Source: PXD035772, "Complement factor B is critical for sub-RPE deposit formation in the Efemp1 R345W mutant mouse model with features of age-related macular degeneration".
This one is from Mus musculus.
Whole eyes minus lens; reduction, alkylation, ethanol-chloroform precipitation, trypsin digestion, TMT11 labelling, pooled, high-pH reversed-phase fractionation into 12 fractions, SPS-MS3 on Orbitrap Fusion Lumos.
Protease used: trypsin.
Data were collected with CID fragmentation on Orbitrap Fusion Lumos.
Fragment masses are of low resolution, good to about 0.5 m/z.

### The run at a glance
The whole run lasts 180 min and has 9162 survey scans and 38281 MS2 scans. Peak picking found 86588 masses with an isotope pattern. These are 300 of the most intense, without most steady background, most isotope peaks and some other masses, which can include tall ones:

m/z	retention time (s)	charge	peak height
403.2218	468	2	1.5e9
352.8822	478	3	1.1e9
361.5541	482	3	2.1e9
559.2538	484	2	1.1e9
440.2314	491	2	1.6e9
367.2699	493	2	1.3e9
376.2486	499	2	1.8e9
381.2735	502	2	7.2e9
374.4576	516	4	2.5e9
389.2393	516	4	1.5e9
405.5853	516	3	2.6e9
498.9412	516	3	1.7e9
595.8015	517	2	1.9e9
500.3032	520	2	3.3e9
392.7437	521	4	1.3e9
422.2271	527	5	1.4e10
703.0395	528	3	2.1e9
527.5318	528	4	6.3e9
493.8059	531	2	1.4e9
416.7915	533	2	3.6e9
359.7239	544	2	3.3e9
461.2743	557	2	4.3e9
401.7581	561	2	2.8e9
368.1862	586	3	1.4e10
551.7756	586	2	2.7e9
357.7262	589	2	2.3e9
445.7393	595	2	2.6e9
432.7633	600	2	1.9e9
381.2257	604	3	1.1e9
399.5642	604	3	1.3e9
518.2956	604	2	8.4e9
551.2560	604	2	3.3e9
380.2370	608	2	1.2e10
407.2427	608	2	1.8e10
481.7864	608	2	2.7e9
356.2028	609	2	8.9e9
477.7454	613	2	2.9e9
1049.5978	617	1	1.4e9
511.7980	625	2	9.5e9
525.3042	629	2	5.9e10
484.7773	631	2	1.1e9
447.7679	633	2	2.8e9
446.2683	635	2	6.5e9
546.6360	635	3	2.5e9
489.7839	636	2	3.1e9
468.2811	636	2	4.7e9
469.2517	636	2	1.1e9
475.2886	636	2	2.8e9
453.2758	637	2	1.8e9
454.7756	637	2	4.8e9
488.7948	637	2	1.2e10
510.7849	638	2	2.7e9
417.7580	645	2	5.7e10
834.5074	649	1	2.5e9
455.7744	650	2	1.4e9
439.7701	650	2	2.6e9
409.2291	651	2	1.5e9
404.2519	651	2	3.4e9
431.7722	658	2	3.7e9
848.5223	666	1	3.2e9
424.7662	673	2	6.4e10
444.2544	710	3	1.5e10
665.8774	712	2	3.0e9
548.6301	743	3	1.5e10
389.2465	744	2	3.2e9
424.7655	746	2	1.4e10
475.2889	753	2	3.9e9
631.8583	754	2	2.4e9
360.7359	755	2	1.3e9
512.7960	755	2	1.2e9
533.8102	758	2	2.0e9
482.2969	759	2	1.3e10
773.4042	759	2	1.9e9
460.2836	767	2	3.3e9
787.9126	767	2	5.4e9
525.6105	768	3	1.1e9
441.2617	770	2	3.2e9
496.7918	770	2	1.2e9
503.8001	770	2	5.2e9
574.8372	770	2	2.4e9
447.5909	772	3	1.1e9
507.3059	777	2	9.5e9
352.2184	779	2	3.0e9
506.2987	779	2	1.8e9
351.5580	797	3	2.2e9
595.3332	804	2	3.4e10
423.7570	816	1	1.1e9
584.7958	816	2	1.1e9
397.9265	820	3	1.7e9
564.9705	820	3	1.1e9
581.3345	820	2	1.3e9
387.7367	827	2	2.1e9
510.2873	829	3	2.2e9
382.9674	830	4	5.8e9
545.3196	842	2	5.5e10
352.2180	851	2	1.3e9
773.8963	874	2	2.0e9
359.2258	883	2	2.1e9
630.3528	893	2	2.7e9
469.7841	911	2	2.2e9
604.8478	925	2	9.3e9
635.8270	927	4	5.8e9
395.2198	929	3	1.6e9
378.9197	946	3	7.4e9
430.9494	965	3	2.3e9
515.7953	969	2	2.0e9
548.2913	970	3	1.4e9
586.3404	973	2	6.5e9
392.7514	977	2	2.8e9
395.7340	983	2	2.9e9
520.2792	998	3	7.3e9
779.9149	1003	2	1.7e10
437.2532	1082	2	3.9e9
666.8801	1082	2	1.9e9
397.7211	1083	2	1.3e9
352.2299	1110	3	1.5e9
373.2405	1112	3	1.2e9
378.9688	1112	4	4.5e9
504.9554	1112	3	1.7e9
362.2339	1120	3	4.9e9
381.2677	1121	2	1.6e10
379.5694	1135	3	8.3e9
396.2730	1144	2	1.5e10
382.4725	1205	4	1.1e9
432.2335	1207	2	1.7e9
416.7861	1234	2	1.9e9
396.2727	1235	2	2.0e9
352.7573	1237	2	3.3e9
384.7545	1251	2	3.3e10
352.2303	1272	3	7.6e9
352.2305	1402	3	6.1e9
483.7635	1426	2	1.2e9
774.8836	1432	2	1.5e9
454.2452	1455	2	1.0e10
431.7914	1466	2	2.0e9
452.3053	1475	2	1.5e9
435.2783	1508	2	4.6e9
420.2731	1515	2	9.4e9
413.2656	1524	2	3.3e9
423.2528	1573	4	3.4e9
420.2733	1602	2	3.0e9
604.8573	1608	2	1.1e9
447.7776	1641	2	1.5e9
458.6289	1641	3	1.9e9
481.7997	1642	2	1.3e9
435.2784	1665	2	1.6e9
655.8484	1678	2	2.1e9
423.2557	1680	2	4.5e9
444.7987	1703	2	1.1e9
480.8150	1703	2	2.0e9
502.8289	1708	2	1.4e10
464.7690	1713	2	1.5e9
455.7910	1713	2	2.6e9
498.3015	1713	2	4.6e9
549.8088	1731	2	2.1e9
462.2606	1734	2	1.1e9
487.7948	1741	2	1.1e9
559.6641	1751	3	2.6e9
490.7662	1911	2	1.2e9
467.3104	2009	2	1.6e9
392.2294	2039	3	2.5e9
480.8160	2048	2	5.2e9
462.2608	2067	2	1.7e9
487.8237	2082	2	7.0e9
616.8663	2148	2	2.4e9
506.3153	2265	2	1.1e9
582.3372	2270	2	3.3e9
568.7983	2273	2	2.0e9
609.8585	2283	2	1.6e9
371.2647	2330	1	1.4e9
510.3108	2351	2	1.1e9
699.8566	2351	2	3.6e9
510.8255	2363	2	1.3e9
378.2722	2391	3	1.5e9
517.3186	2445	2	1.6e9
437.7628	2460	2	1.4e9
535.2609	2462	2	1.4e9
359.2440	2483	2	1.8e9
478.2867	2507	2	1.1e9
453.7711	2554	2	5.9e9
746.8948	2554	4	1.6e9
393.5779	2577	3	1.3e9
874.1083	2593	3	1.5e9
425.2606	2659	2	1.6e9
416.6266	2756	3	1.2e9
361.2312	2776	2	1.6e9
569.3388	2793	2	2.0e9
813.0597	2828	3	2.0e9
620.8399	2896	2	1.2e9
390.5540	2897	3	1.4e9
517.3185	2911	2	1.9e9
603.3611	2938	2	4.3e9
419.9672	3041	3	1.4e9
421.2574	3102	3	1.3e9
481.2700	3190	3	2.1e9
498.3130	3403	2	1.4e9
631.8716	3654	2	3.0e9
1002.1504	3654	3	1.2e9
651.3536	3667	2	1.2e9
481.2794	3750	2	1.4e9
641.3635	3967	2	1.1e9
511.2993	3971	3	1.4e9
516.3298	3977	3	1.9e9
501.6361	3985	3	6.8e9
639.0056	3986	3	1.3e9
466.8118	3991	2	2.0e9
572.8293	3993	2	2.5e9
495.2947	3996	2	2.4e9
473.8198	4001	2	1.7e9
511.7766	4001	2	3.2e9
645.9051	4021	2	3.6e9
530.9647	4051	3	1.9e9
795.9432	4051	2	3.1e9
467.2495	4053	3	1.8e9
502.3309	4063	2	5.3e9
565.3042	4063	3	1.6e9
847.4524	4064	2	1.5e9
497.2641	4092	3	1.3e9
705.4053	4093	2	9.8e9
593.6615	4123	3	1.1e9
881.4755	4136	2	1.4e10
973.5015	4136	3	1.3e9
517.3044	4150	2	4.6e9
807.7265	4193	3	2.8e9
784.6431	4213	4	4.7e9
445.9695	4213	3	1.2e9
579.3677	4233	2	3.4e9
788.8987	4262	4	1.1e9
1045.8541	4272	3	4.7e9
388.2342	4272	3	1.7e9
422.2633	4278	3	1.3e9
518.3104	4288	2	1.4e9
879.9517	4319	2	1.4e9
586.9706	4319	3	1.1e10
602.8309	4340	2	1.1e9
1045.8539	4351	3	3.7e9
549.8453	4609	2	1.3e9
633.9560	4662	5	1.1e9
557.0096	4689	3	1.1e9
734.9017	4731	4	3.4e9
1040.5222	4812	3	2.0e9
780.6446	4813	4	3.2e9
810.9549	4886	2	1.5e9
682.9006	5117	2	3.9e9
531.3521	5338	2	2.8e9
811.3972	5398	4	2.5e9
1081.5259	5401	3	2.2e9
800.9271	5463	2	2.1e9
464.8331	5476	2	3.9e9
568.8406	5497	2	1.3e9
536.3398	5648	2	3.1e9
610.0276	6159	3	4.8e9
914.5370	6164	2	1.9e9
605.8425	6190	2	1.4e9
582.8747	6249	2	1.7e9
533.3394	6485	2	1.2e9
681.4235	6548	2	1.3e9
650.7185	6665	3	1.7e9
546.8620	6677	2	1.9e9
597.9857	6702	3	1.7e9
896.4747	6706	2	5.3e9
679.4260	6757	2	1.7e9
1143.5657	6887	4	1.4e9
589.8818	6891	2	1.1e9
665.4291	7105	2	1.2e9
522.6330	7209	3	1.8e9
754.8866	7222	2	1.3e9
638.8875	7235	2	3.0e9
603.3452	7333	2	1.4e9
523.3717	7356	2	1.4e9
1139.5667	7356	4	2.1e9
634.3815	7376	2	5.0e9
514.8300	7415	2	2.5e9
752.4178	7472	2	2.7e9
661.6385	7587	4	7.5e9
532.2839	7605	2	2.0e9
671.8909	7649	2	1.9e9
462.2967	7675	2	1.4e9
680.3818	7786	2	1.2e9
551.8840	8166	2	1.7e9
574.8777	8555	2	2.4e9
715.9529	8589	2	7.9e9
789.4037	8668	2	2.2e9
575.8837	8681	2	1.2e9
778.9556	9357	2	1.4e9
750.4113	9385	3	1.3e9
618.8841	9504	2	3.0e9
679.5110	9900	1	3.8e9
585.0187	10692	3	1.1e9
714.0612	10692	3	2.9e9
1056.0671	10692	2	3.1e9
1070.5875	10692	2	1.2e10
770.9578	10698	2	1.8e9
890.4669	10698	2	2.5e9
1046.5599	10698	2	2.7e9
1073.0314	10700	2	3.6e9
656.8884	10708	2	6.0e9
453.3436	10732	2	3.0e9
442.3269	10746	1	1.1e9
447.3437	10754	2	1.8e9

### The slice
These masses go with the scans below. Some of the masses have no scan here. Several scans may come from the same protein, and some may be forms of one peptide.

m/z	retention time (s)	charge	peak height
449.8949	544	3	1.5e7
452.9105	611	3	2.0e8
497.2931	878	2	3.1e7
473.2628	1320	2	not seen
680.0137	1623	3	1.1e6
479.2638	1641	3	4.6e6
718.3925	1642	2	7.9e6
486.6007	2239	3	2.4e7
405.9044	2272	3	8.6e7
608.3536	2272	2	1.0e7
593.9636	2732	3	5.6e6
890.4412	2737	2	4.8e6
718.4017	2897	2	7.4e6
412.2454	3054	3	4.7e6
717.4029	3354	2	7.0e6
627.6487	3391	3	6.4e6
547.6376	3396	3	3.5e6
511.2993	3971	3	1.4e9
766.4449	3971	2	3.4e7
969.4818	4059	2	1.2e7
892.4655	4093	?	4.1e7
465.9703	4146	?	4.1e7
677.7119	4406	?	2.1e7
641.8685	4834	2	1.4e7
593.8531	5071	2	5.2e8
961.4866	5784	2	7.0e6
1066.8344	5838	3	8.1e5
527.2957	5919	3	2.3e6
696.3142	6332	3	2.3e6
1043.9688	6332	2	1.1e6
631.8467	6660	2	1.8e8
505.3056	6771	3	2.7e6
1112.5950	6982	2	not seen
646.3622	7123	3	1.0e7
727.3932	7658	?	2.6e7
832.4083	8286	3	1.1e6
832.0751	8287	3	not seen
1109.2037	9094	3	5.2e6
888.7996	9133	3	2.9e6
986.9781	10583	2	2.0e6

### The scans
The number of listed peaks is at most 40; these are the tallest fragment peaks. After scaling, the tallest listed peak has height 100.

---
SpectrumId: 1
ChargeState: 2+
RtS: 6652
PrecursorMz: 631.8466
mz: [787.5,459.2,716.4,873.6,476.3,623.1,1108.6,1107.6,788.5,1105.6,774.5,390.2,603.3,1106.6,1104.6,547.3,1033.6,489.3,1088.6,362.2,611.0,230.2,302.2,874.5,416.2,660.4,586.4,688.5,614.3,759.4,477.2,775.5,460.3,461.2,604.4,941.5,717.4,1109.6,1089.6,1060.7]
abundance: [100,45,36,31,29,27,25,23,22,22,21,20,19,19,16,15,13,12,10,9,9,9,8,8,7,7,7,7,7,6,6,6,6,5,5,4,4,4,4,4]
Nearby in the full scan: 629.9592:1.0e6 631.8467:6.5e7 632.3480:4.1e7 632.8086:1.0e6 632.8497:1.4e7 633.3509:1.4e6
Top hit: (tmt)-C(cam)VNLAPGFR
P(correct): 99%
Fragment ions: 787.5 -> b5; 459.2 -> y4-NH3; 716.4 -> b4; 873.6 -> y8; 476.3 -> y4; 623.1 -> prec-H2O(2+); 788.5 -> b5 13C; 774.5 -> y7; 390.2 -> b1; 603.3 -> b3; 547.3 -> y5; 489.3 -> b2; 1088.6 -> b8; 362.2 -> a1 or y3-NH3; 874.5 -> y8 13C; 660.4 -> y6; 586.4 -> b3-NH3; 688.5 -> a4; 759.4 -> a5; 477.2 -> y4 13C; 775.5 -> y7 13C; 460.3 -> y4-NH3 13C; 604.4 -> b3 13C; 941.5 -> b7; 717.4 -> b4 13C; 1089.6 -> b8 13C; 1060.7 -> a8

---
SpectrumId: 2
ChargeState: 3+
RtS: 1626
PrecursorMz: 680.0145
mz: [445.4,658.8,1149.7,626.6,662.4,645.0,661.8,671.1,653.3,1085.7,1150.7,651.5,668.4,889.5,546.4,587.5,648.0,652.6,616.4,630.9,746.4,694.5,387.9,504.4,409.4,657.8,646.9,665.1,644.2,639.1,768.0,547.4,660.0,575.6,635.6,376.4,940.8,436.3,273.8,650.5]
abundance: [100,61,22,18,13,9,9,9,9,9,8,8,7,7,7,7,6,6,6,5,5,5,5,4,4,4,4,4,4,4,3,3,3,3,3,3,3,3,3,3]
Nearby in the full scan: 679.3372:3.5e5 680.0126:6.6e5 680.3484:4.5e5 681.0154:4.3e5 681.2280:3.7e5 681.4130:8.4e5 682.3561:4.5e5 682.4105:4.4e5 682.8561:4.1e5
Top hit: (tmt)-RDGSEDPSTNVM(ox)QK(tmt)
P(correct): 99%
Fragment ions: 445.4 -> b6(2+); 1149.7 -> y8; 645.0 -> b10(2+); 1150.7 -> y8 13C; 651.5 -> y3; 889.5 -> b6; 746.4 -> a5; 694.5 -> b11(2+); 387.9 -> b5(2+); 504.4 -> y2; 768.0 -> b12(2+); 575.6 -> y8(2+); 376.4 -> y1

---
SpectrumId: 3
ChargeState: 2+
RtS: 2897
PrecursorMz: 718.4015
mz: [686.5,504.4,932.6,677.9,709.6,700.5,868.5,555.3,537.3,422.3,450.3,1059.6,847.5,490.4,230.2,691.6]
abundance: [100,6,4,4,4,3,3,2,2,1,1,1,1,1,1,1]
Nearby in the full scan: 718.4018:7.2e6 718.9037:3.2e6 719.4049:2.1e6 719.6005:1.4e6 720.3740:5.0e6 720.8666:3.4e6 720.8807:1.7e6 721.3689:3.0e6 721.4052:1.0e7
Top hit: (tmt)-M(ox)VLNNDQK(tmt)
P(correct): 90%
Fragment ions: 686.5 -> b4-NH3; 504.4 -> y2; 932.6 -> b6; 709.6 -> prec-H2O(2+)

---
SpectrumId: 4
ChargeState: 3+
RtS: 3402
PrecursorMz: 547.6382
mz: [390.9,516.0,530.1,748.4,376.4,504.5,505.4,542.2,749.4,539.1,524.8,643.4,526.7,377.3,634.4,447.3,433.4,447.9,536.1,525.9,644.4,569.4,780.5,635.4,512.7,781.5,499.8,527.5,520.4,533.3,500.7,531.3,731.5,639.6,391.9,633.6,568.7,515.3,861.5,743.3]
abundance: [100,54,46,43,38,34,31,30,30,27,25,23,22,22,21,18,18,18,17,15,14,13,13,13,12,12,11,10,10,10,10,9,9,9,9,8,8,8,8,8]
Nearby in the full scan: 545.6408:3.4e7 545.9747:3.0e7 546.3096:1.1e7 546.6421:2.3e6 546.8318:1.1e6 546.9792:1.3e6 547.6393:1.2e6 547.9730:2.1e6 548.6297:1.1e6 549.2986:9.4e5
Top hit: (tmt)-NIGEHINEEK(tmt)
P(correct): 99%
Fragment ions: 390.9 -> b5(2+); 748.4 -> y4; 376.4 -> y1; 504.5 -> b7(2+); 643.4 -> b4; 634.4 -> y3; 447.3 -> b6(2+); 780.5 -> b5; 499.8 -> y6(2+); 633.6 -> b9(2+); 861.5 -> y5

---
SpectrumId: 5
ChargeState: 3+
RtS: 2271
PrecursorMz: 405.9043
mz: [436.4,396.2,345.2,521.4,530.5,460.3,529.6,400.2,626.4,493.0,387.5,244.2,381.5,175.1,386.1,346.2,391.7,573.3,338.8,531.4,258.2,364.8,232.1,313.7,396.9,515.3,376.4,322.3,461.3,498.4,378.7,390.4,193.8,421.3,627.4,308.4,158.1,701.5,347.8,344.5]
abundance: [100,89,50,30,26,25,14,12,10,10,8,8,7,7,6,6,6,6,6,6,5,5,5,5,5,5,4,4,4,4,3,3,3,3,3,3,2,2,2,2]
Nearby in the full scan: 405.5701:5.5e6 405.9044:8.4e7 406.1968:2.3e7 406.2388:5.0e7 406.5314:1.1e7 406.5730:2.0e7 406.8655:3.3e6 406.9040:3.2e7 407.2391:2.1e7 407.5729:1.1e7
Top hit: (tmt)-REQLDLGR
P(correct): 99%
Fragment ions: 436.4 -> b5(2+); 345.2 -> y3; 521.4 -> b7(2+); 460.3 -> y4; 400.2 -> prec-H2O(3+); 626.4 -> b3-NH3; 493.0 -> b6(2+); 175.1 -> y1; 573.3 -> y5; 232.1 -> y2; 515.3 -> b2; 461.3 -> y4 13C; 627.4 -> b3-NH3 13C; 158.1 -> y1-NH3; 701.5 -> y6

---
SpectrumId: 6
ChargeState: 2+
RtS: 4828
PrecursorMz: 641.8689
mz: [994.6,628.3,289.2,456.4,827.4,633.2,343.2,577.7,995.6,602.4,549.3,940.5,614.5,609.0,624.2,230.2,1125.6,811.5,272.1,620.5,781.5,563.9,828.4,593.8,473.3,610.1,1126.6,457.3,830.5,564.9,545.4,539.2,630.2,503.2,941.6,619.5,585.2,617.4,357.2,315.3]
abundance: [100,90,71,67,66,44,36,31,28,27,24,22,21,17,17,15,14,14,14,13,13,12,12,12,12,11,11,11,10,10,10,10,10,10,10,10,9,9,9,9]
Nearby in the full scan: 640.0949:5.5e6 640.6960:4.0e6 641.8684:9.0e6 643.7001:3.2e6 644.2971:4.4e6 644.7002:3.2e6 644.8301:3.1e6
Top hit: (tmt)-LLPPTQN(deam)NR
P(correct): 98%
Fragment ions: 994.6 -> b7; 289.2 -> y2; 456.4 -> b2; 827.4 -> y7; 633.2 -> prec-H2O(2+); 343.2 -> b1; 995.6 -> b7 13C; 940.5 -> y8; 272.1 -> y2-NH3; 828.4 -> y7 13C; 457.3 -> b2 13C; 941.6 -> y8 13C; 315.3 -> a1

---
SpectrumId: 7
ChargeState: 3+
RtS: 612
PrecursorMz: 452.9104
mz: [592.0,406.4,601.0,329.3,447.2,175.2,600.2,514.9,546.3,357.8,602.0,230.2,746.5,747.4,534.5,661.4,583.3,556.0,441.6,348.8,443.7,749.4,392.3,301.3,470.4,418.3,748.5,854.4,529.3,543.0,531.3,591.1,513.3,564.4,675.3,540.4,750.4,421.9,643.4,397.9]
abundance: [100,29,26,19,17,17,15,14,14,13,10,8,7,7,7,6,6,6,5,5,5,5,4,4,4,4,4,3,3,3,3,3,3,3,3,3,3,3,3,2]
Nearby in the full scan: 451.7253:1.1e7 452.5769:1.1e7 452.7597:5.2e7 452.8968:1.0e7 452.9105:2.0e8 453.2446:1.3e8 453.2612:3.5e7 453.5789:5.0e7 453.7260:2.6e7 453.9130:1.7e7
Top hit: (tmt)-VPNRDQQDR
P(correct): 99%
Fragment ions: 592.0 -> b8(2+); 406.4 -> b5(2+); 329.3 -> b1; 447.2 -> prec-H2O(3+); 175.2 -> y1; 514.9 -> y8(2+); 546.3 -> y4; 534.5 -> b7(2+); 661.4 -> y5; 348.8 -> b4(2+); 301.3 -> a1; 470.4 -> b6(2+); 418.3 -> y3; 540.4 -> b3

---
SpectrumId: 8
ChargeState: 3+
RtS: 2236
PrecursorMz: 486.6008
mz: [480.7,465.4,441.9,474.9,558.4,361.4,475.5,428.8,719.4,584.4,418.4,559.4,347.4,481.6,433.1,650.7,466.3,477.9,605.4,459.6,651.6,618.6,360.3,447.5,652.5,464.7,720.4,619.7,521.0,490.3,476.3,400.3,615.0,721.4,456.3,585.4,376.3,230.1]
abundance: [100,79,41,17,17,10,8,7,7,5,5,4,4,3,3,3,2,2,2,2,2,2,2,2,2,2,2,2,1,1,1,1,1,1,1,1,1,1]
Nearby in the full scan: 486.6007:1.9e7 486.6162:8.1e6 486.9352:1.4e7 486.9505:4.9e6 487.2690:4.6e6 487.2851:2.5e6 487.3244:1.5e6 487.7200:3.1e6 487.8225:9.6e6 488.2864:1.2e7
Top hit: unknown

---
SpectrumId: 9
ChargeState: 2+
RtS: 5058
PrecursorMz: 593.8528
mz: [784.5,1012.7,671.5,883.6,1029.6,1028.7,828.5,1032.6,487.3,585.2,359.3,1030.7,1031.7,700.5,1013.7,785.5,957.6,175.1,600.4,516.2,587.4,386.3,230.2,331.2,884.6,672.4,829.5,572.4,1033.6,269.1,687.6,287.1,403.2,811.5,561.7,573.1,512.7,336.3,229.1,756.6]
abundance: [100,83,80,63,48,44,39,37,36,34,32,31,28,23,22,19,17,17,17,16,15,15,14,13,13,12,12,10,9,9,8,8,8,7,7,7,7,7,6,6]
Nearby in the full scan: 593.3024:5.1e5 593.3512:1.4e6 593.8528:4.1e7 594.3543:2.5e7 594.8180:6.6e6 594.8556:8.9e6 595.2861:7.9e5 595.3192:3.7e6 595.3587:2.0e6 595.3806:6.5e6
Top hit: (tmt)-EQLAIVER
P(correct): 99%
Fragment ions: 784.5 -> b5; 1012.7 -> b7; 671.5 -> b4; 883.6 -> b6; 828.5 -> y7; 487.3 -> b2; 585.2 -> prec-H2O(2+); 359.3 -> b1; 700.5 -> y6; 1013.7 -> b7 13C; 785.5 -> b5 13C; 175.1 -> y1; 600.4 -> b3; 587.4 -> y5; 386.3 -> y3-NH3; 331.2 -> a1; 884.6 -> b6 13C; 672.4 -> b4 13C; 829.5 -> y7 13C; 572.4 -> a3; 287.1 -> y2-NH3; 403.2 -> y3; 811.5 -> y7-NH3; 756.6 -> a5

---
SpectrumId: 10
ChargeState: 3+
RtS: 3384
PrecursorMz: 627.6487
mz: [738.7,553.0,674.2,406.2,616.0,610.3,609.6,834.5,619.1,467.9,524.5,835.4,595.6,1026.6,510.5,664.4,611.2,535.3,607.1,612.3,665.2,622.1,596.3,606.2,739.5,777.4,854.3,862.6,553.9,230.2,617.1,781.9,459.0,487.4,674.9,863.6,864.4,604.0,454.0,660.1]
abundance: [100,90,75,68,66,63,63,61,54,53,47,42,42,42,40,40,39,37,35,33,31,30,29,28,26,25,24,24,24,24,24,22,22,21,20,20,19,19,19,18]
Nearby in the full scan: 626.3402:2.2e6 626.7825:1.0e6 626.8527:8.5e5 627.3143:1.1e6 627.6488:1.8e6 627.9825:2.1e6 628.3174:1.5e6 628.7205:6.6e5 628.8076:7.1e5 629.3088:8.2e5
Top hit: (tmt)-RMEGSGSLGLEESGSR
P(correct): 99%
Fragment ions: 738.7 -> b12(2+); 553.0 -> b9(2+); 674.2 -> b11(2+); 406.2 -> y4; 609.6 -> b10(2+); 834.5 -> y8; 467.9 -> b7(2+); 524.5 -> b8(2+); 835.4 -> y8 13C; 664.4 -> y6; 535.3 -> y5; 622.1 -> prec-H2O(3+); 777.4 -> y7; 854.3 -> b15(2+); 781.9 -> b13(2+)

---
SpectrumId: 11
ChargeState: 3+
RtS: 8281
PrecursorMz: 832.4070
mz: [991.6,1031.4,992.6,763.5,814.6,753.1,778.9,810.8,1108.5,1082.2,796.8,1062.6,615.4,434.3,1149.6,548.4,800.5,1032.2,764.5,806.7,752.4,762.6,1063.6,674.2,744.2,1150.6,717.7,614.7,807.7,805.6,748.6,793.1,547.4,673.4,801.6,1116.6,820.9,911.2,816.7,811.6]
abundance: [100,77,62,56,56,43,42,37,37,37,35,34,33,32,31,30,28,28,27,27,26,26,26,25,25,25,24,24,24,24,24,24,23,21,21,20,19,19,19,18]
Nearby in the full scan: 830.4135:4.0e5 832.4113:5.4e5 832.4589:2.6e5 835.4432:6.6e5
Top hit: (tmt)-EGFEAPMPSAVSGENSQLTASR at M+1
P(correct): 85%
Also possible: other (15%)
Fragment ions: 991.6 -> b7; 1031.4 -> b18(2+); 992.6 -> b7 13C; 763.5 -> b5; 1062.6 -> y10; 434.3 -> y4; 1149.6 -> y11; 764.5 -> b5 13C; 752.4 -> y15(2+); 762.6 -> y7; 1063.6 -> y10 13C; 1150.6 -> y11 13C; 547.4 -> y5; 673.4 -> b11(2+)

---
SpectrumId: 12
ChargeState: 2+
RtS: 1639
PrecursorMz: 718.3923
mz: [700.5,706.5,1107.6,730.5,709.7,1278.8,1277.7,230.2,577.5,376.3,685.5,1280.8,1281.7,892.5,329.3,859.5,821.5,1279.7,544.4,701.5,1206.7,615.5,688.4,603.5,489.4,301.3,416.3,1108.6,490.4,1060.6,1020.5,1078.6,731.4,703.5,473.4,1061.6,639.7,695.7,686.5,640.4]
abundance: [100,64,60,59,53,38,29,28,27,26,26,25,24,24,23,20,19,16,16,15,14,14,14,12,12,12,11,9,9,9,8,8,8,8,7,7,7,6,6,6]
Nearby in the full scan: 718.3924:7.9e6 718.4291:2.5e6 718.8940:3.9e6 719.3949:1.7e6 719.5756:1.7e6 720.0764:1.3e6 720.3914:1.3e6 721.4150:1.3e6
Top hit: (tmt)-VSQADESNK(tmt)
P(correct): 99%
Fragment ions: 706.5 -> y4; 1107.6 -> y8; 730.5 -> b5; 709.7 -> prec-H2O(2+); 577.5 -> y3; 376.3 -> y1; 892.5 -> y6; 329.3 -> b1; 859.5 -> b6; 821.5 -> y5; 544.4 -> b3; 615.5 -> b4; 688.4 -> y4-H2O; 301.3 -> a1; 416.3 -> b2; 1108.6 -> y8 13C; 490.4 -> y2; 1060.6 -> b8; 1020.5 -> y7; 731.4 -> b5 13C; 473.4 -> y2-NH3; 1061.6 -> b8 13C

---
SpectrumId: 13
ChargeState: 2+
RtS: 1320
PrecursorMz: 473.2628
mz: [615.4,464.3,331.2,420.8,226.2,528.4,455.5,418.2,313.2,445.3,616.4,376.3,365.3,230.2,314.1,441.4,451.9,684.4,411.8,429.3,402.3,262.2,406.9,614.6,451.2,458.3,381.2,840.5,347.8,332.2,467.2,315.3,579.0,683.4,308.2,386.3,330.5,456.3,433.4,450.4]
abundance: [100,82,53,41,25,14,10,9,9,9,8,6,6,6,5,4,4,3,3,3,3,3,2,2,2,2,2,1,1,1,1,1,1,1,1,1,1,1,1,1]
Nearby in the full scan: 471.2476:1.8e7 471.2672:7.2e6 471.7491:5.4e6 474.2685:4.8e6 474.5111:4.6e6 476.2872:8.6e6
Top hit: (tmt)-AQVSPQS
P(correct): 90%
Fragment ions: 615.4 -> b4; 464.3 -> prec-H2O(2+); 331.2 -> y3; 528.4 -> b3; 418.2 -> y4; 313.2 -> y3-H2O; 616.4 -> b4 13C; 684.4 -> a5; 429.3 -> b2; 840.5 -> b6

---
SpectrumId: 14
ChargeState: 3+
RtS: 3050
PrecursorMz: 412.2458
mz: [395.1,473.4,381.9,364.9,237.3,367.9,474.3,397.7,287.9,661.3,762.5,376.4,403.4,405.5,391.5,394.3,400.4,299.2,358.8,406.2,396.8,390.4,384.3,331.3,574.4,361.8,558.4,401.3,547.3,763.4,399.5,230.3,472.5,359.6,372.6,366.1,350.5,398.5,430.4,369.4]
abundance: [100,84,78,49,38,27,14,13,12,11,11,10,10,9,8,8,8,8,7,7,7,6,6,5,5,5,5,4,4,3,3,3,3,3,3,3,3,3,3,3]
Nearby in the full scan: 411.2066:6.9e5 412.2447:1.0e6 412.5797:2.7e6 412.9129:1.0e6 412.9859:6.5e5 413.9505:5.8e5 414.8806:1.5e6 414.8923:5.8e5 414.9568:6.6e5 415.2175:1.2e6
Top hit: (tmt)-GVSMGTPK(tmt)
P(correct): 95%
Fragment ions: 473.4 -> y2 or b3; 381.9 -> y5(2+) or b6(2+); 237.3 -> y2(2+) or b3(2+); 287.9 -> y3(2+); 661.3 -> b5; 762.5 -> y5 or b6; 376.4 -> y1; 331.3 -> b5(2+); 574.4 -> y3; 430.4 -> b7(2+)

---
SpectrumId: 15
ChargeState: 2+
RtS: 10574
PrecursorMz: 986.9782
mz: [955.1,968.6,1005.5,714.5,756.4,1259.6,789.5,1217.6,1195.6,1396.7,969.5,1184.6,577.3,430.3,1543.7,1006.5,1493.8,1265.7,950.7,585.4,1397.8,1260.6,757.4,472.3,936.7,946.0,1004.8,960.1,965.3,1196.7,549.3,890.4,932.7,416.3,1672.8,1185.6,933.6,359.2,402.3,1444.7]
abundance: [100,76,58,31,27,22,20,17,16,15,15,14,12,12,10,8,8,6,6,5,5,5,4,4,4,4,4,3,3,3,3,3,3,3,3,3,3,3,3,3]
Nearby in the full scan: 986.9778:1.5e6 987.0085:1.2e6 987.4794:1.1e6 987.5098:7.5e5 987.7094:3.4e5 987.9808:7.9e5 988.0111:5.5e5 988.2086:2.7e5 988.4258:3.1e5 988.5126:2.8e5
Top hit: (tmt)-AEFPDTDPDTLGYFR
P(correct): 99%
Fragment ions: 968.6 -> y8; 1005.5 -> b7; 756.4 -> y6; 789.5 -> b5; 1217.6 -> b9; 1396.7 -> y12; 969.5 -> y8 13C; 1184.6 -> y10; 577.3 -> b3; 430.3 -> b2; 1543.7 -> y13; 1006.5 -> b7 13C; 1397.8 -> y12 13C; 757.4 -> y6 13C; 549.3 -> a3; 890.4 -> b6; 1672.8 -> y14; 1185.6 -> y10 13C; 402.3 -> a2

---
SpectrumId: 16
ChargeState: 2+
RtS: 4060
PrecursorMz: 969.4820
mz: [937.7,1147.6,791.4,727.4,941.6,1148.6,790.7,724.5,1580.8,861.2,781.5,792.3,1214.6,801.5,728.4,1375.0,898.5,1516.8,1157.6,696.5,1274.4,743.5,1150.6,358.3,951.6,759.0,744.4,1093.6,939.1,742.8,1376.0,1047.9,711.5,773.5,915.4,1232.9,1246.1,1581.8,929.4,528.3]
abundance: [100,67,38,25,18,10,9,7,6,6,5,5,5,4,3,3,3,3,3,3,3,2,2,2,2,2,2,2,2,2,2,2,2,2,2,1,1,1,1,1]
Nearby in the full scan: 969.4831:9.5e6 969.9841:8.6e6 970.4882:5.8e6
Top hit: (tmt)-GAP(ox)GPVGPPGDP(ox)GLM(ox)GER
P(correct): 40%
Also possible: other (60%)
Fragment ions: 1147.6 -> b11; 791.4 -> y7; 1148.6 -> b11 13C; 790.7 -> y16(2+); 724.5 -> b6; 1580.8 -> y16; 781.5 -> b7; 792.3 -> y7 13C; 1214.6 -> y12; 1157.6 -> y11; 696.5 -> a6; 358.3 -> b2; 1581.8 -> y16 13C; 528.3 -> b4

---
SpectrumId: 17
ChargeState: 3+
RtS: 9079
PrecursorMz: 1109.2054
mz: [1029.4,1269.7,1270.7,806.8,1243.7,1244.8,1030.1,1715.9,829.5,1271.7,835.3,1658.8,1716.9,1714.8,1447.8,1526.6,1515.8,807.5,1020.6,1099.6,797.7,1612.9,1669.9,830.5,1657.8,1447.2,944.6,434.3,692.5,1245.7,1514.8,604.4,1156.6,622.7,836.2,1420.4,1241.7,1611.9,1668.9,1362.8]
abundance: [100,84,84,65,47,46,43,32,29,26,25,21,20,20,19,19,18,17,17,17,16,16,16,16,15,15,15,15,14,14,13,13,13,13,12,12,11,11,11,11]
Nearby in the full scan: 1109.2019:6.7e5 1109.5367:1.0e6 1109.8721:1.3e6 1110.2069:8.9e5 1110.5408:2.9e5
Top hit: (tmt)-GFP(ox)GP(ox)P(ox)GPDGLP(ox)GSMGPP(ox)GTP(ox)SVDHGFLVTR
P(correct): 20%
Also possible: (tmt)-GFP(ox)GPP(ox)GP(ox)DGLP(ox)GSMGPP(ox)GTP(ox)SVDHGFLVTR (15%); other (65%)
Localization is not certain.
Fragment ions (best match): 1029.4 -> y20(2+); 1269.7 -> b11; 1270.7 -> b11 13C; 806.8 -> y15(2+); 1243.7 -> y11; 829.5 -> y7; 835.3 -> y16(2+); 1714.8 -> b16; 1099.6 -> b9; 1657.8 -> b15; 1447.2 -> y29(2+); 944.6 -> y8; 434.3 -> b2; 692.5 -> y6; 1514.8 -> y14; 604.4 -> b4; 1156.6 -> b10; 622.7 -> y11(2+); 1241.7 -> a11; 1611.9 -> y15; 1668.9 -> y16

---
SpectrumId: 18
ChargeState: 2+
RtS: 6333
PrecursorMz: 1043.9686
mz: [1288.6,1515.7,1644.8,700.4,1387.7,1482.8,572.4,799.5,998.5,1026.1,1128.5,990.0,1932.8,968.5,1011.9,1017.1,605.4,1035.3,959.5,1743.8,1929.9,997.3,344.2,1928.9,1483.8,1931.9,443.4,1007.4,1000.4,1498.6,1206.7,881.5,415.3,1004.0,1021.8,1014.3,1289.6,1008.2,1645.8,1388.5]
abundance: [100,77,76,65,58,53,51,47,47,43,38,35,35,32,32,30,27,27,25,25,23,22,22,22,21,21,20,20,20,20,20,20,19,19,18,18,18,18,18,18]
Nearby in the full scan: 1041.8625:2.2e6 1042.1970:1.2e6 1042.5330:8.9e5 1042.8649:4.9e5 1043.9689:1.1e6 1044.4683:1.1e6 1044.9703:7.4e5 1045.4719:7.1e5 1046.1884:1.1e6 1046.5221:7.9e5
Top hit: (tmt)-NVEQVC(cam)C(cam)SFEC(cam)QAAR
P(correct): 99%
Fragment ions: 1288.6 -> y10; 1515.7 -> y12; 1644.8 -> y13; 700.4 -> b4; 1387.7 -> y11; 1482.8 -> b10; 572.4 -> b3; 799.5 -> b5; 1128.5 -> y9; 968.5 -> y8; 605.4 -> y5; 1035.3 -> prec-H2O(2+); 959.5 -> b6; 1743.8 -> y14; 344.2 -> b1; 1483.8 -> b10 13C; 443.4 -> b2; 1498.6 -> y12-NH3; 1206.7 -> b8; 881.5 -> y7; 415.3 -> a2; 1289.6 -> y10 13C; 1645.8 -> y13 13C; 1388.5 -> y11 13C

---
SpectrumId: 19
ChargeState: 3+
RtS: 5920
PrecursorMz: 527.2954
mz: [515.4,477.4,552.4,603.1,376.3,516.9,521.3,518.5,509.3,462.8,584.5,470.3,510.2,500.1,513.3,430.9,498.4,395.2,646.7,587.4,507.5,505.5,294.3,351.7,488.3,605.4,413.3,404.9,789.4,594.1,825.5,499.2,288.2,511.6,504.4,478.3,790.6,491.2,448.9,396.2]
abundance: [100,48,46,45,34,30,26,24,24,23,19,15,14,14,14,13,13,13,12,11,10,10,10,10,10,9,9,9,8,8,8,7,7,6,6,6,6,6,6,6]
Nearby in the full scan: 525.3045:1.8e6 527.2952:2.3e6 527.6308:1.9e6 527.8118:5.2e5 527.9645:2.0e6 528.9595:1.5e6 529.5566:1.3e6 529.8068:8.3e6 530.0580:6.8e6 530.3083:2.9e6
Top hit: (tmt)-ILM(ox)ADADGATK(tmt)
P(correct): 98%
Fragment ions: 477.4 -> y2; 552.4 -> b9(2+); 603.1 -> b10(2+); 376.3 -> y1; 516.9 -> b8(2+); 521.3 -> prec-H2O(3+); 430.9 -> b6(2+); 395.2 -> b5(2+); 587.4 -> y4-H2O; 488.3 -> b7(2+); 605.4 -> y4; 789.4 -> b5; 478.3 -> y2 13C

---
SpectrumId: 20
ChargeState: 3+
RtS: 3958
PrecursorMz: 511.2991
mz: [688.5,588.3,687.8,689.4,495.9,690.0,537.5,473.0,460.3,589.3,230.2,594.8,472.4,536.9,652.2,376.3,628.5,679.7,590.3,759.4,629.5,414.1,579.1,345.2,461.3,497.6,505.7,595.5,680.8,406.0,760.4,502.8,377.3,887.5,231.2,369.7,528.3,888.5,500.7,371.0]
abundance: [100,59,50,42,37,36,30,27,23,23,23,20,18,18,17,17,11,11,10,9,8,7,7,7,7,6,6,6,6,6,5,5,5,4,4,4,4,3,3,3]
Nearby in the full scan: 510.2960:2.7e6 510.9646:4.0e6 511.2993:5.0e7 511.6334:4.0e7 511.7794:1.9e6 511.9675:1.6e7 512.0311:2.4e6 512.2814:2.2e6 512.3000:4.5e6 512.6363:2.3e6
Top hit: (tmt)-DDEVAQLRK(tmt)
P(correct): 99%
Fragment ions: 460.3 -> b2; 594.8 -> y8(2+); 472.4 -> y6(2+); 536.9 -> y7(2+); 376.3 -> y1; 628.5 -> y3-NH3; 759.4 -> b5; 579.1 -> b8(2+); 345.2 -> b1; 461.3 -> b2 13C; 760.4 -> b5 13C; 377.3 -> y1 13C; 887.5 -> b6; 500.7 -> b7(2+)

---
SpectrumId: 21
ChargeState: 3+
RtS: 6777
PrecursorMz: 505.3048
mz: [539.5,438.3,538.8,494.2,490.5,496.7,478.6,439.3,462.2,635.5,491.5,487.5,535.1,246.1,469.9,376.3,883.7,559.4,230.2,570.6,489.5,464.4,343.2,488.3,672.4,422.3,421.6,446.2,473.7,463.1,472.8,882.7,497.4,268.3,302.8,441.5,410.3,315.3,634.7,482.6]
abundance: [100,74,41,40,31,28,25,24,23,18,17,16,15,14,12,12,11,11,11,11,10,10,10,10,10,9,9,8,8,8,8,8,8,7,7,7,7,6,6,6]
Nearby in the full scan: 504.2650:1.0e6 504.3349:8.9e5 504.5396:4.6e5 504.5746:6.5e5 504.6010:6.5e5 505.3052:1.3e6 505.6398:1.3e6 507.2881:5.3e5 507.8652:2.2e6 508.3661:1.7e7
Top hit: (tmt)-AHPPPLLLAEAR
P(correct): 99%
Fragment ions: 438.3 -> b2; 538.8 -> y10(2+); 490.5 -> y9(2+); 478.6 -> b7(2+); 439.3 -> b2 13C; 535.1 -> b8(2+); 246.1 -> y2; 559.4 -> y5; 570.6 -> b9(2+); 672.4 -> y6; 421.6 -> b6(2+); 446.2 -> y4; 882.7 -> y8; 268.3 -> b3(2+); 410.3 -> a2

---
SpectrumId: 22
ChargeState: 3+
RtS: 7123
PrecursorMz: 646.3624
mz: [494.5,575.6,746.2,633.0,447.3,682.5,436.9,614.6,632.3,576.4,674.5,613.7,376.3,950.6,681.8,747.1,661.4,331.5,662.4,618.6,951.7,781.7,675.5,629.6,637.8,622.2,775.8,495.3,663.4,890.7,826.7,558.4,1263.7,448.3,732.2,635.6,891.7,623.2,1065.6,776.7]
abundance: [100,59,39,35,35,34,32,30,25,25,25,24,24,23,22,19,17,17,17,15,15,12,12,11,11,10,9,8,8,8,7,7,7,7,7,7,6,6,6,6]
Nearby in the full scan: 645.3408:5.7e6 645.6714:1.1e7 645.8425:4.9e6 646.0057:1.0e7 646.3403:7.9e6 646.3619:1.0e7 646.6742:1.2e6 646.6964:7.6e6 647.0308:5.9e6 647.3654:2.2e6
Top hit: (tmt)-EREIDDYIVQAK(tmt)
P(correct): 99%
Fragment ions: 494.5 -> b6(2+); 575.6 -> y3 or b7(2+); 746.2 -> b10(2+); 447.3 -> y2; 436.9 -> b5(2+); 632.3 -> b8(2+); 674.5 -> y4; 376.3 -> y1; 950.6 -> y6; 681.8 -> b9(2+); 951.7 -> y6 13C; 781.7 -> b11(2+); 675.5 -> y4 13C; 558.4 -> y3-NH3; 1263.7 -> b8; 448.3 -> y2 13C; 1065.6 -> y7

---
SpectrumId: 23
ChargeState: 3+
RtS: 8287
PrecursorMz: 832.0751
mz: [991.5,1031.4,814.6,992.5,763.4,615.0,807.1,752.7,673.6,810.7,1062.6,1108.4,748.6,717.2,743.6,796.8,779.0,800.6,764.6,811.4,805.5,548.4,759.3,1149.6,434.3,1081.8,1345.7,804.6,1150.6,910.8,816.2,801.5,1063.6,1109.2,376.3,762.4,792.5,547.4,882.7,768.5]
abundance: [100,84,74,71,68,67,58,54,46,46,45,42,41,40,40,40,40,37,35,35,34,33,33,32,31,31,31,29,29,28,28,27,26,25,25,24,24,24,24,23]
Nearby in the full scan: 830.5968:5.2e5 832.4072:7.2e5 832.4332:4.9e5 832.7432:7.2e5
Top hit: (tmt)-EGFEAPMPSAVSGENSQLTASR
P(correct): 90%
Fragment ions: 991.5 -> b7; 1031.4 -> b18(2+); 992.5 -> b7 13C; 763.4 -> b5; 752.7 -> y15(2+); 673.6 -> b11(2+); 1062.6 -> y10; 717.2 -> b12(2+); 764.6 -> b5 13C; 1149.6 -> y11; 434.3 -> y4; 1081.8 -> b19(2+); 1345.7 -> b11; 1150.6 -> y11 13C; 910.8 -> b16(2+); 1063.6 -> y10 13C; 762.4 -> y7; 547.4 -> y5

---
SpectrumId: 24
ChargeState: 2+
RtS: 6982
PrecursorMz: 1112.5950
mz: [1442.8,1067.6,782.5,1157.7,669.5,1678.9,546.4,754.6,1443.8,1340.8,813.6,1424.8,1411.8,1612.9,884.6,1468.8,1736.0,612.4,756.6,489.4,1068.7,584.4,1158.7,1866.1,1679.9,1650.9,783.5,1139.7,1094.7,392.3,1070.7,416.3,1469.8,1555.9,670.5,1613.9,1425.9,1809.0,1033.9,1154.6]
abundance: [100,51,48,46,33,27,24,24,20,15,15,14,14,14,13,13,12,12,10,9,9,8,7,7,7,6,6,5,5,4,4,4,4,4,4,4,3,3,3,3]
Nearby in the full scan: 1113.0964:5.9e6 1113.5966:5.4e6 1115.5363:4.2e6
Top hit: (tmt)-EGPVGIP(ox)GDSGEAGPIGP(ox)K(tmt)
P(correct): 70%
Also possible: other (30%)
Fragment ions: 1442.8 -> y13; 1067.6 -> b9; 782.5 -> b6; 1157.7 -> y10; 669.5 -> b5; 1678.9 -> b16; 546.4 -> y3; 754.6 -> a6; 1443.8 -> y13 13C; 1340.8 -> b12; 813.6 -> y6; 1424.8 -> y13-H2O; 1411.8 -> b13; 1612.9 -> y15; 884.6 -> y7; 1468.8 -> b14; 1736.0 -> b17; 612.4 -> b4; 756.6 -> y5; 489.4 -> y2; 1068.7 -> b9 13C; 584.4 -> a4; 1158.7 -> y10 13C; 1866.1 -> y18; 1679.9 -> b16 13C; 1650.9 -> a16; 783.5 -> b6 13C; 1139.7 -> y10-H2O; 1070.7 -> y9; 416.3 -> b2; 1469.8 -> b14 13C; 1555.9 -> y14; 670.5 -> b5 13C; 1613.9 -> y15 13C; 1809.0 -> y17; 1154.6 -> b10

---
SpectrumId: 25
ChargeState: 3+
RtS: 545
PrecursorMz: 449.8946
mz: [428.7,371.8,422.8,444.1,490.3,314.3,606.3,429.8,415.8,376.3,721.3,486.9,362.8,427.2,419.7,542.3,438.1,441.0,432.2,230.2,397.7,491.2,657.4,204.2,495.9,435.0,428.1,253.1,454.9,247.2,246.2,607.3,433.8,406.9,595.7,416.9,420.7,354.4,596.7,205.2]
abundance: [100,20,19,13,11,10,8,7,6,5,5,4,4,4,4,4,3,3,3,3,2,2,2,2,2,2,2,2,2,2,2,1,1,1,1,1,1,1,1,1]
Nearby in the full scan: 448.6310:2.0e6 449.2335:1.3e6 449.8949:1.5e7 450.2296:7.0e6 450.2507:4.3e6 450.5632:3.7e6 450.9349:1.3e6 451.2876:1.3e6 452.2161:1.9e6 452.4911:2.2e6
Top hit: (tmt)-M(ox)NDDHNK(tmt)
P(correct): 99%
Fragment ions: 371.8 -> y4(2+); 444.1 -> prec-H2O(3+); 490.3 -> y2; 314.3 -> y3(2+); 606.3 -> b3; 376.3 -> y1; 721.3 -> b4; 362.8 -> y4-H2O(2+); 607.3 -> b3 13C

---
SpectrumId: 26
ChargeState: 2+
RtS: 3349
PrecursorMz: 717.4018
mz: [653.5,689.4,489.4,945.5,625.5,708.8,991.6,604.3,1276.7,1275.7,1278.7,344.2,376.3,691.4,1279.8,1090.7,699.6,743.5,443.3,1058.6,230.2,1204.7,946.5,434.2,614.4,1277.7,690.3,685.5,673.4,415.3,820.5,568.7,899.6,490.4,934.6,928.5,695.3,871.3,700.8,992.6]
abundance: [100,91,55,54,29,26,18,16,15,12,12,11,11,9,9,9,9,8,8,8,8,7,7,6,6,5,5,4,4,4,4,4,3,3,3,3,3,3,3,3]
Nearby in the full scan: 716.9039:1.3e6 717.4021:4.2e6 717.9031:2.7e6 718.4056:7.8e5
Top hit: (tmt)-NVGNESDIK(tmt)
P(correct): 99%
Fragment ions: 489.4 -> y2; 945.5 -> b7; 991.6 -> y7; 604.3 -> y3; 344.2 -> b1; 376.3 -> y1; 691.4 -> y4; 1090.7 -> y8; 743.5 -> b5; 443.3 -> b2; 1058.6 -> b8; 946.5 -> b7 13C; 614.4 -> b4; 673.4 -> y4-H2O; 415.3 -> a2; 820.5 -> y5; 490.4 -> y2 13C; 934.6 -> y6; 928.5 -> b7-NH3; 992.6 -> y7 13C

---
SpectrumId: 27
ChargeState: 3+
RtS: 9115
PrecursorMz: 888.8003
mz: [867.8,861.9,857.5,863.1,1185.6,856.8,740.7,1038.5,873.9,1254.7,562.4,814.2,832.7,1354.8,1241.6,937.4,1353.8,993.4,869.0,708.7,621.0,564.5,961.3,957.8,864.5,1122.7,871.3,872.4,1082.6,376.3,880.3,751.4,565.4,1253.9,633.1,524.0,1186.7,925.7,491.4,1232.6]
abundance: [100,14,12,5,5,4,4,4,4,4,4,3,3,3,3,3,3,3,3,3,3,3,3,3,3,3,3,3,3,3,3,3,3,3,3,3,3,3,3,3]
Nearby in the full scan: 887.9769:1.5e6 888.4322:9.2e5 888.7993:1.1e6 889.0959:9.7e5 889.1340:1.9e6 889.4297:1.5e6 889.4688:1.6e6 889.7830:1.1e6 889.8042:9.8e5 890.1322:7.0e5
Top hit: (tmt)-K(tmt)LQW(diox)M(ox)AGGTFTGEALQYTR
P(correct): 35%
Also possible: other (65%)
Fragment ions: 1185.6 -> y10; 740.7 -> b9(2+); 1038.5 -> y9; 814.2 -> b10(2+); 937.4 -> y8; 864.5 -> b11(2+); 376.3 -> y6(2+); 751.4 -> y6; 524.0 -> b4(2+); 1186.7 -> y10 13C

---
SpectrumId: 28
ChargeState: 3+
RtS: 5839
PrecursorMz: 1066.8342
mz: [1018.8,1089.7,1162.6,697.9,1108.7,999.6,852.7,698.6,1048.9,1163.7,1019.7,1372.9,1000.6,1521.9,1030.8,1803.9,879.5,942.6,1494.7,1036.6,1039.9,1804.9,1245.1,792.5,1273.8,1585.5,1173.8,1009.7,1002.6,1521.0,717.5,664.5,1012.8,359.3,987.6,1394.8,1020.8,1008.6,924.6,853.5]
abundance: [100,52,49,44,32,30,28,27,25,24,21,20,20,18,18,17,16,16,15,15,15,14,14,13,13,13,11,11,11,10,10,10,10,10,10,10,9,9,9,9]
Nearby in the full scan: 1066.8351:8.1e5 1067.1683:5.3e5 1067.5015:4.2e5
Top hit: (tmt)-STFVQSPADAC(cam)TPPDTSSASEDEGSLRR at M+1
P(correct): 90%
Fragment ions: 1018.8 -> y19(2+); 1162.6 -> b9; 697.9 -> y13(2+); 852.7 -> y16(2+); 1163.7 -> b9 13C; 1803.9 -> b15; 879.5 -> b6; 1494.7 -> b12; 1039.9 -> b18(2+); 792.5 -> b5; 1009.7 -> y19-H2O(2+); 717.5 -> y6; 664.5 -> b4; 359.3 -> y6(2+); 987.6 -> b17-H2O(2+); 1394.8 -> y13

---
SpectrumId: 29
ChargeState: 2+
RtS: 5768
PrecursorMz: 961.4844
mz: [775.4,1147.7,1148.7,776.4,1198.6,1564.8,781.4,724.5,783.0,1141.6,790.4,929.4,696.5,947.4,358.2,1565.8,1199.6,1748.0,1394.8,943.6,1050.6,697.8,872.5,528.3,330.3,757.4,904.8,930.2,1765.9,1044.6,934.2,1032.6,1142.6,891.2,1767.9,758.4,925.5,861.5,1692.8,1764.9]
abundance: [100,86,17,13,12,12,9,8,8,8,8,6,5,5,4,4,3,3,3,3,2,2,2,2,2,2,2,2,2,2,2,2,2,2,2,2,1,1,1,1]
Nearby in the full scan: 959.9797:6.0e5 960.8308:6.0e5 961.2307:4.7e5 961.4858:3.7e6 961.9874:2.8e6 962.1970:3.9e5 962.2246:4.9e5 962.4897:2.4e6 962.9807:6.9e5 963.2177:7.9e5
Top hit: (tmt)-GAP(ox)GPVGPPGDP(ox)GLMGER
P(correct): 60%
Also possible: (tmt)-GAP(ox)GPVGPPGDPGLM(ox)GER (15%); other (25%)
Localization is not certain.
Fragment ions (best match): 775.4 -> y7; 1147.7 -> b11; 1148.7 -> b11 13C; 776.4 -> y7 13C; 1198.6 -> y12; 1564.8 -> y16; 781.4 -> b7; 724.5 -> b6; 783.0 -> y16(2+); 1141.6 -> y11; 929.4 -> y9-H2O; 696.5 -> a6; 947.4 -> y9; 358.2 -> b2; 1565.8 -> y16 13C; 1199.6 -> y12 13C; 1748.0 -> b17; 1394.8 -> y14; 697.8 -> y14(2+); 872.5 -> y8-H2O; 528.3 -> b4; 330.3 -> a2; 757.4 -> y7-H2O; 1044.6 -> y10; 1032.6 -> b10; 1142.6 -> y11 13C

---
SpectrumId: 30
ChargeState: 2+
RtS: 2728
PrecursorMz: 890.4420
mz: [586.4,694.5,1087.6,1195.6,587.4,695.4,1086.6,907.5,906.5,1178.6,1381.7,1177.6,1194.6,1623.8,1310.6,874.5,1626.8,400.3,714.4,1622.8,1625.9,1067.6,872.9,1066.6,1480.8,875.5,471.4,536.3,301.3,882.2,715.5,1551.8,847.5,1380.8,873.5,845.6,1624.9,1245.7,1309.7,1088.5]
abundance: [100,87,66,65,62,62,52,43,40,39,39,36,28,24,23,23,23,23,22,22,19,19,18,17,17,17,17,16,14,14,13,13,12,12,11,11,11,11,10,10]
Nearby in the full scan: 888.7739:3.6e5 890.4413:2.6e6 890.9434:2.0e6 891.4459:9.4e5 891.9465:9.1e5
Top hit: (tmt)-AVADQC(cam)PDSAC(cam)K(tmt)
P(correct): 99%
Fragment ions: 586.4 -> b4; 694.5 -> y4; 1086.6 -> b8; 906.5 -> y6; 1177.6 -> y8-NH3; 1194.6 -> y8; 874.5 -> b6; 400.3 -> b2; 714.4 -> b5; 1066.6 -> y7; 471.4 -> b3; 536.3 -> y2; 301.3 -> b1; 715.5 -> b5 13C; 1380.8 -> y10; 1309.7 -> y9

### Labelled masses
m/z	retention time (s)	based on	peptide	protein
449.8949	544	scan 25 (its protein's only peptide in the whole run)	(tmt)-M(ox)NDDHNK(tmt)	Ppfia3 (rests on one peptide)
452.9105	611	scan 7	(tmt)-VPNRDQQDR	Thbs4
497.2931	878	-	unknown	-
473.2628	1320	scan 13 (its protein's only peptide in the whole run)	(tmt)-AQVSPQS	Srrm1 (rests on one peptide)
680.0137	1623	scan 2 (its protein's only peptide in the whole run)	(tmt)-RDGSEDPSTNVM(ox)QK(tmt)	Smg9 (rests on one peptide)
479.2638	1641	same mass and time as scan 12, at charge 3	(tmt)-VSQADESNK(tmt)	Bod1l
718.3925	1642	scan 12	(tmt)-VSQADESNK(tmt)	Bod1l
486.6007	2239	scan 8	unknown	-
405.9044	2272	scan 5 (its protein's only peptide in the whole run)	(tmt)-REQLDLGR	Lmo7 (rests on one peptide)
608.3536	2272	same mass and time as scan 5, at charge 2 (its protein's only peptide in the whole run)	(tmt)-REQLDLGR	Lmo7 (rests on one peptide)
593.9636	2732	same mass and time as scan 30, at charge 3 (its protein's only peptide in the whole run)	(tmt)-AVADQC(cam)PDSAC(cam)K(tmt)	Ctnna2 (rests on one peptide)
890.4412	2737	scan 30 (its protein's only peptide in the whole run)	(tmt)-AVADQC(cam)PDSAC(cam)K(tmt)	Ctnna2 (rests on one peptide)
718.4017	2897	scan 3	(tmt)-M(ox)VLNNDQK(tmt)	Thbs4
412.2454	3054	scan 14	(tmt)-GVSMGTPK(tmt)	Igf2r
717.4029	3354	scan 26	(tmt)-NVGNESDIK(tmt)	Rnasel
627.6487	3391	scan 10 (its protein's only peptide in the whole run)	(tmt)-RMEGSGSLGLEESGSR	Ppp1r8 (rests on one peptide)
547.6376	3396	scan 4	(tmt)-NIGEHINEEK(tmt)	Rnasel
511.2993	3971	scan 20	(tmt)-DDEVAQLRK(tmt)	Ldhb
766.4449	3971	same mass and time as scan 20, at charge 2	(tmt)-DDEVAQLRK(tmt)	Ldhb
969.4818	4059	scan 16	(tmt)-GAP(ox)GPVGPPGDP(ox)GLM(ox)GER (only a guess)	Col6a1, if the peptide is right
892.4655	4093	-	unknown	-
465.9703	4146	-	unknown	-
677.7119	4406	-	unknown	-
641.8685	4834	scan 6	(tmt)-LLPPTQN(deam)NR	Col6a1
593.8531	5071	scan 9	(tmt)-EQLAIVER	Myh8 (or a close relative)
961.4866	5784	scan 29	(tmt)-GAP(ox)GPVGPPGDP(ox)GLMGER (uncertain)	Col6a1, if the peptide is right
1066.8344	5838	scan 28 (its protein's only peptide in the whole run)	(tmt)-STFVQSPADAC(cam)TPPDTSSASEDEGSLRR at M+1	Dip2b (rests on one peptide)
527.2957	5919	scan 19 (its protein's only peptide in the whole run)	(tmt)-ILM(ox)ADADGATK(tmt)	Alg5 (rests on one peptide)
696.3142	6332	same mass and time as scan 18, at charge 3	(tmt)-NVEQVC(cam)C(cam)SFEC(cam)QAAR	Col6a1
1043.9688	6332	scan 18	(tmt)-NVEQVC(cam)C(cam)SFEC(cam)QAAR	Col6a1
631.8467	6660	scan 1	(tmt)-C(cam)VNLAPGFR	Thbs4
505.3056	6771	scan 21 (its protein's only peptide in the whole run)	(tmt)-AHPPPLLLAEAR	Cobl (rests on one peptide)
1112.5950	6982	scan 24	(tmt)-EGPVGIP(ox)GDSGEAGPIGP(ox)K(tmt) (uncertain)	Col6a1, if the peptide is right
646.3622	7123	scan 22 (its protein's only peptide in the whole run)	(tmt)-EREIDDYIVQAK(tmt)	Reep3 (rests on one peptide)
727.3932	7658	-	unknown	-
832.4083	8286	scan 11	(tmt)-EGFEAPMPSAVSGENSQLTASR at M+1	Bod1l
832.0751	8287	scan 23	(tmt)-EGFEAPMPSAVSGENSQLTASR	Bod1l
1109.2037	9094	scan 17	(tmt)-GFP(ox)GP(ox)P(ox)GPDGLP(ox)GSMGPP(ox)GTP(ox)SVDHGFLVTR (only a guess)	Col4a1, if the peptide is right
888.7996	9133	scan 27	(tmt)-K(tmt)LQW(diox)M(ox)AGGTFTGEALQYTR (only a guess)	Col6a1, if the peptide is right
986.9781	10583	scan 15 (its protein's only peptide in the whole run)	(tmt)-AEFPDTDPDTLGYFR	Rdh8 (rests on one peptide)

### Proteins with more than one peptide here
- Scans 1, 3 and 7: 3 peptides of Thrombospondin-4 (Thbs4, Q9Z1T2). These scans cover residues 343-351, 550-557 and 587-595 of its 963 residues.
- Scans 4 and 26: 2 peptides of 2-5A-dependent ribonuclease (Rnasel, Q05921). These scans cover residues 596-604 and 667-676 of its 735 residues.
- Scans 6 and 18: 2 peptides of Collagen alpha-1(VI) chain (Col6a1, Q04857). These scans cover residues 241-255 and 713-721 of its 1025 residues. Scans 16, 24, 27 and 29 may belong here too.
- Scans 11, 12 and 23: 2 peptides of Biorientation of chromosomes in cell division protein 1-like 1 (Bod1l, E9Q6J5). These scans cover residues 2077-2098 and 2848-2856 of its 3032 residues.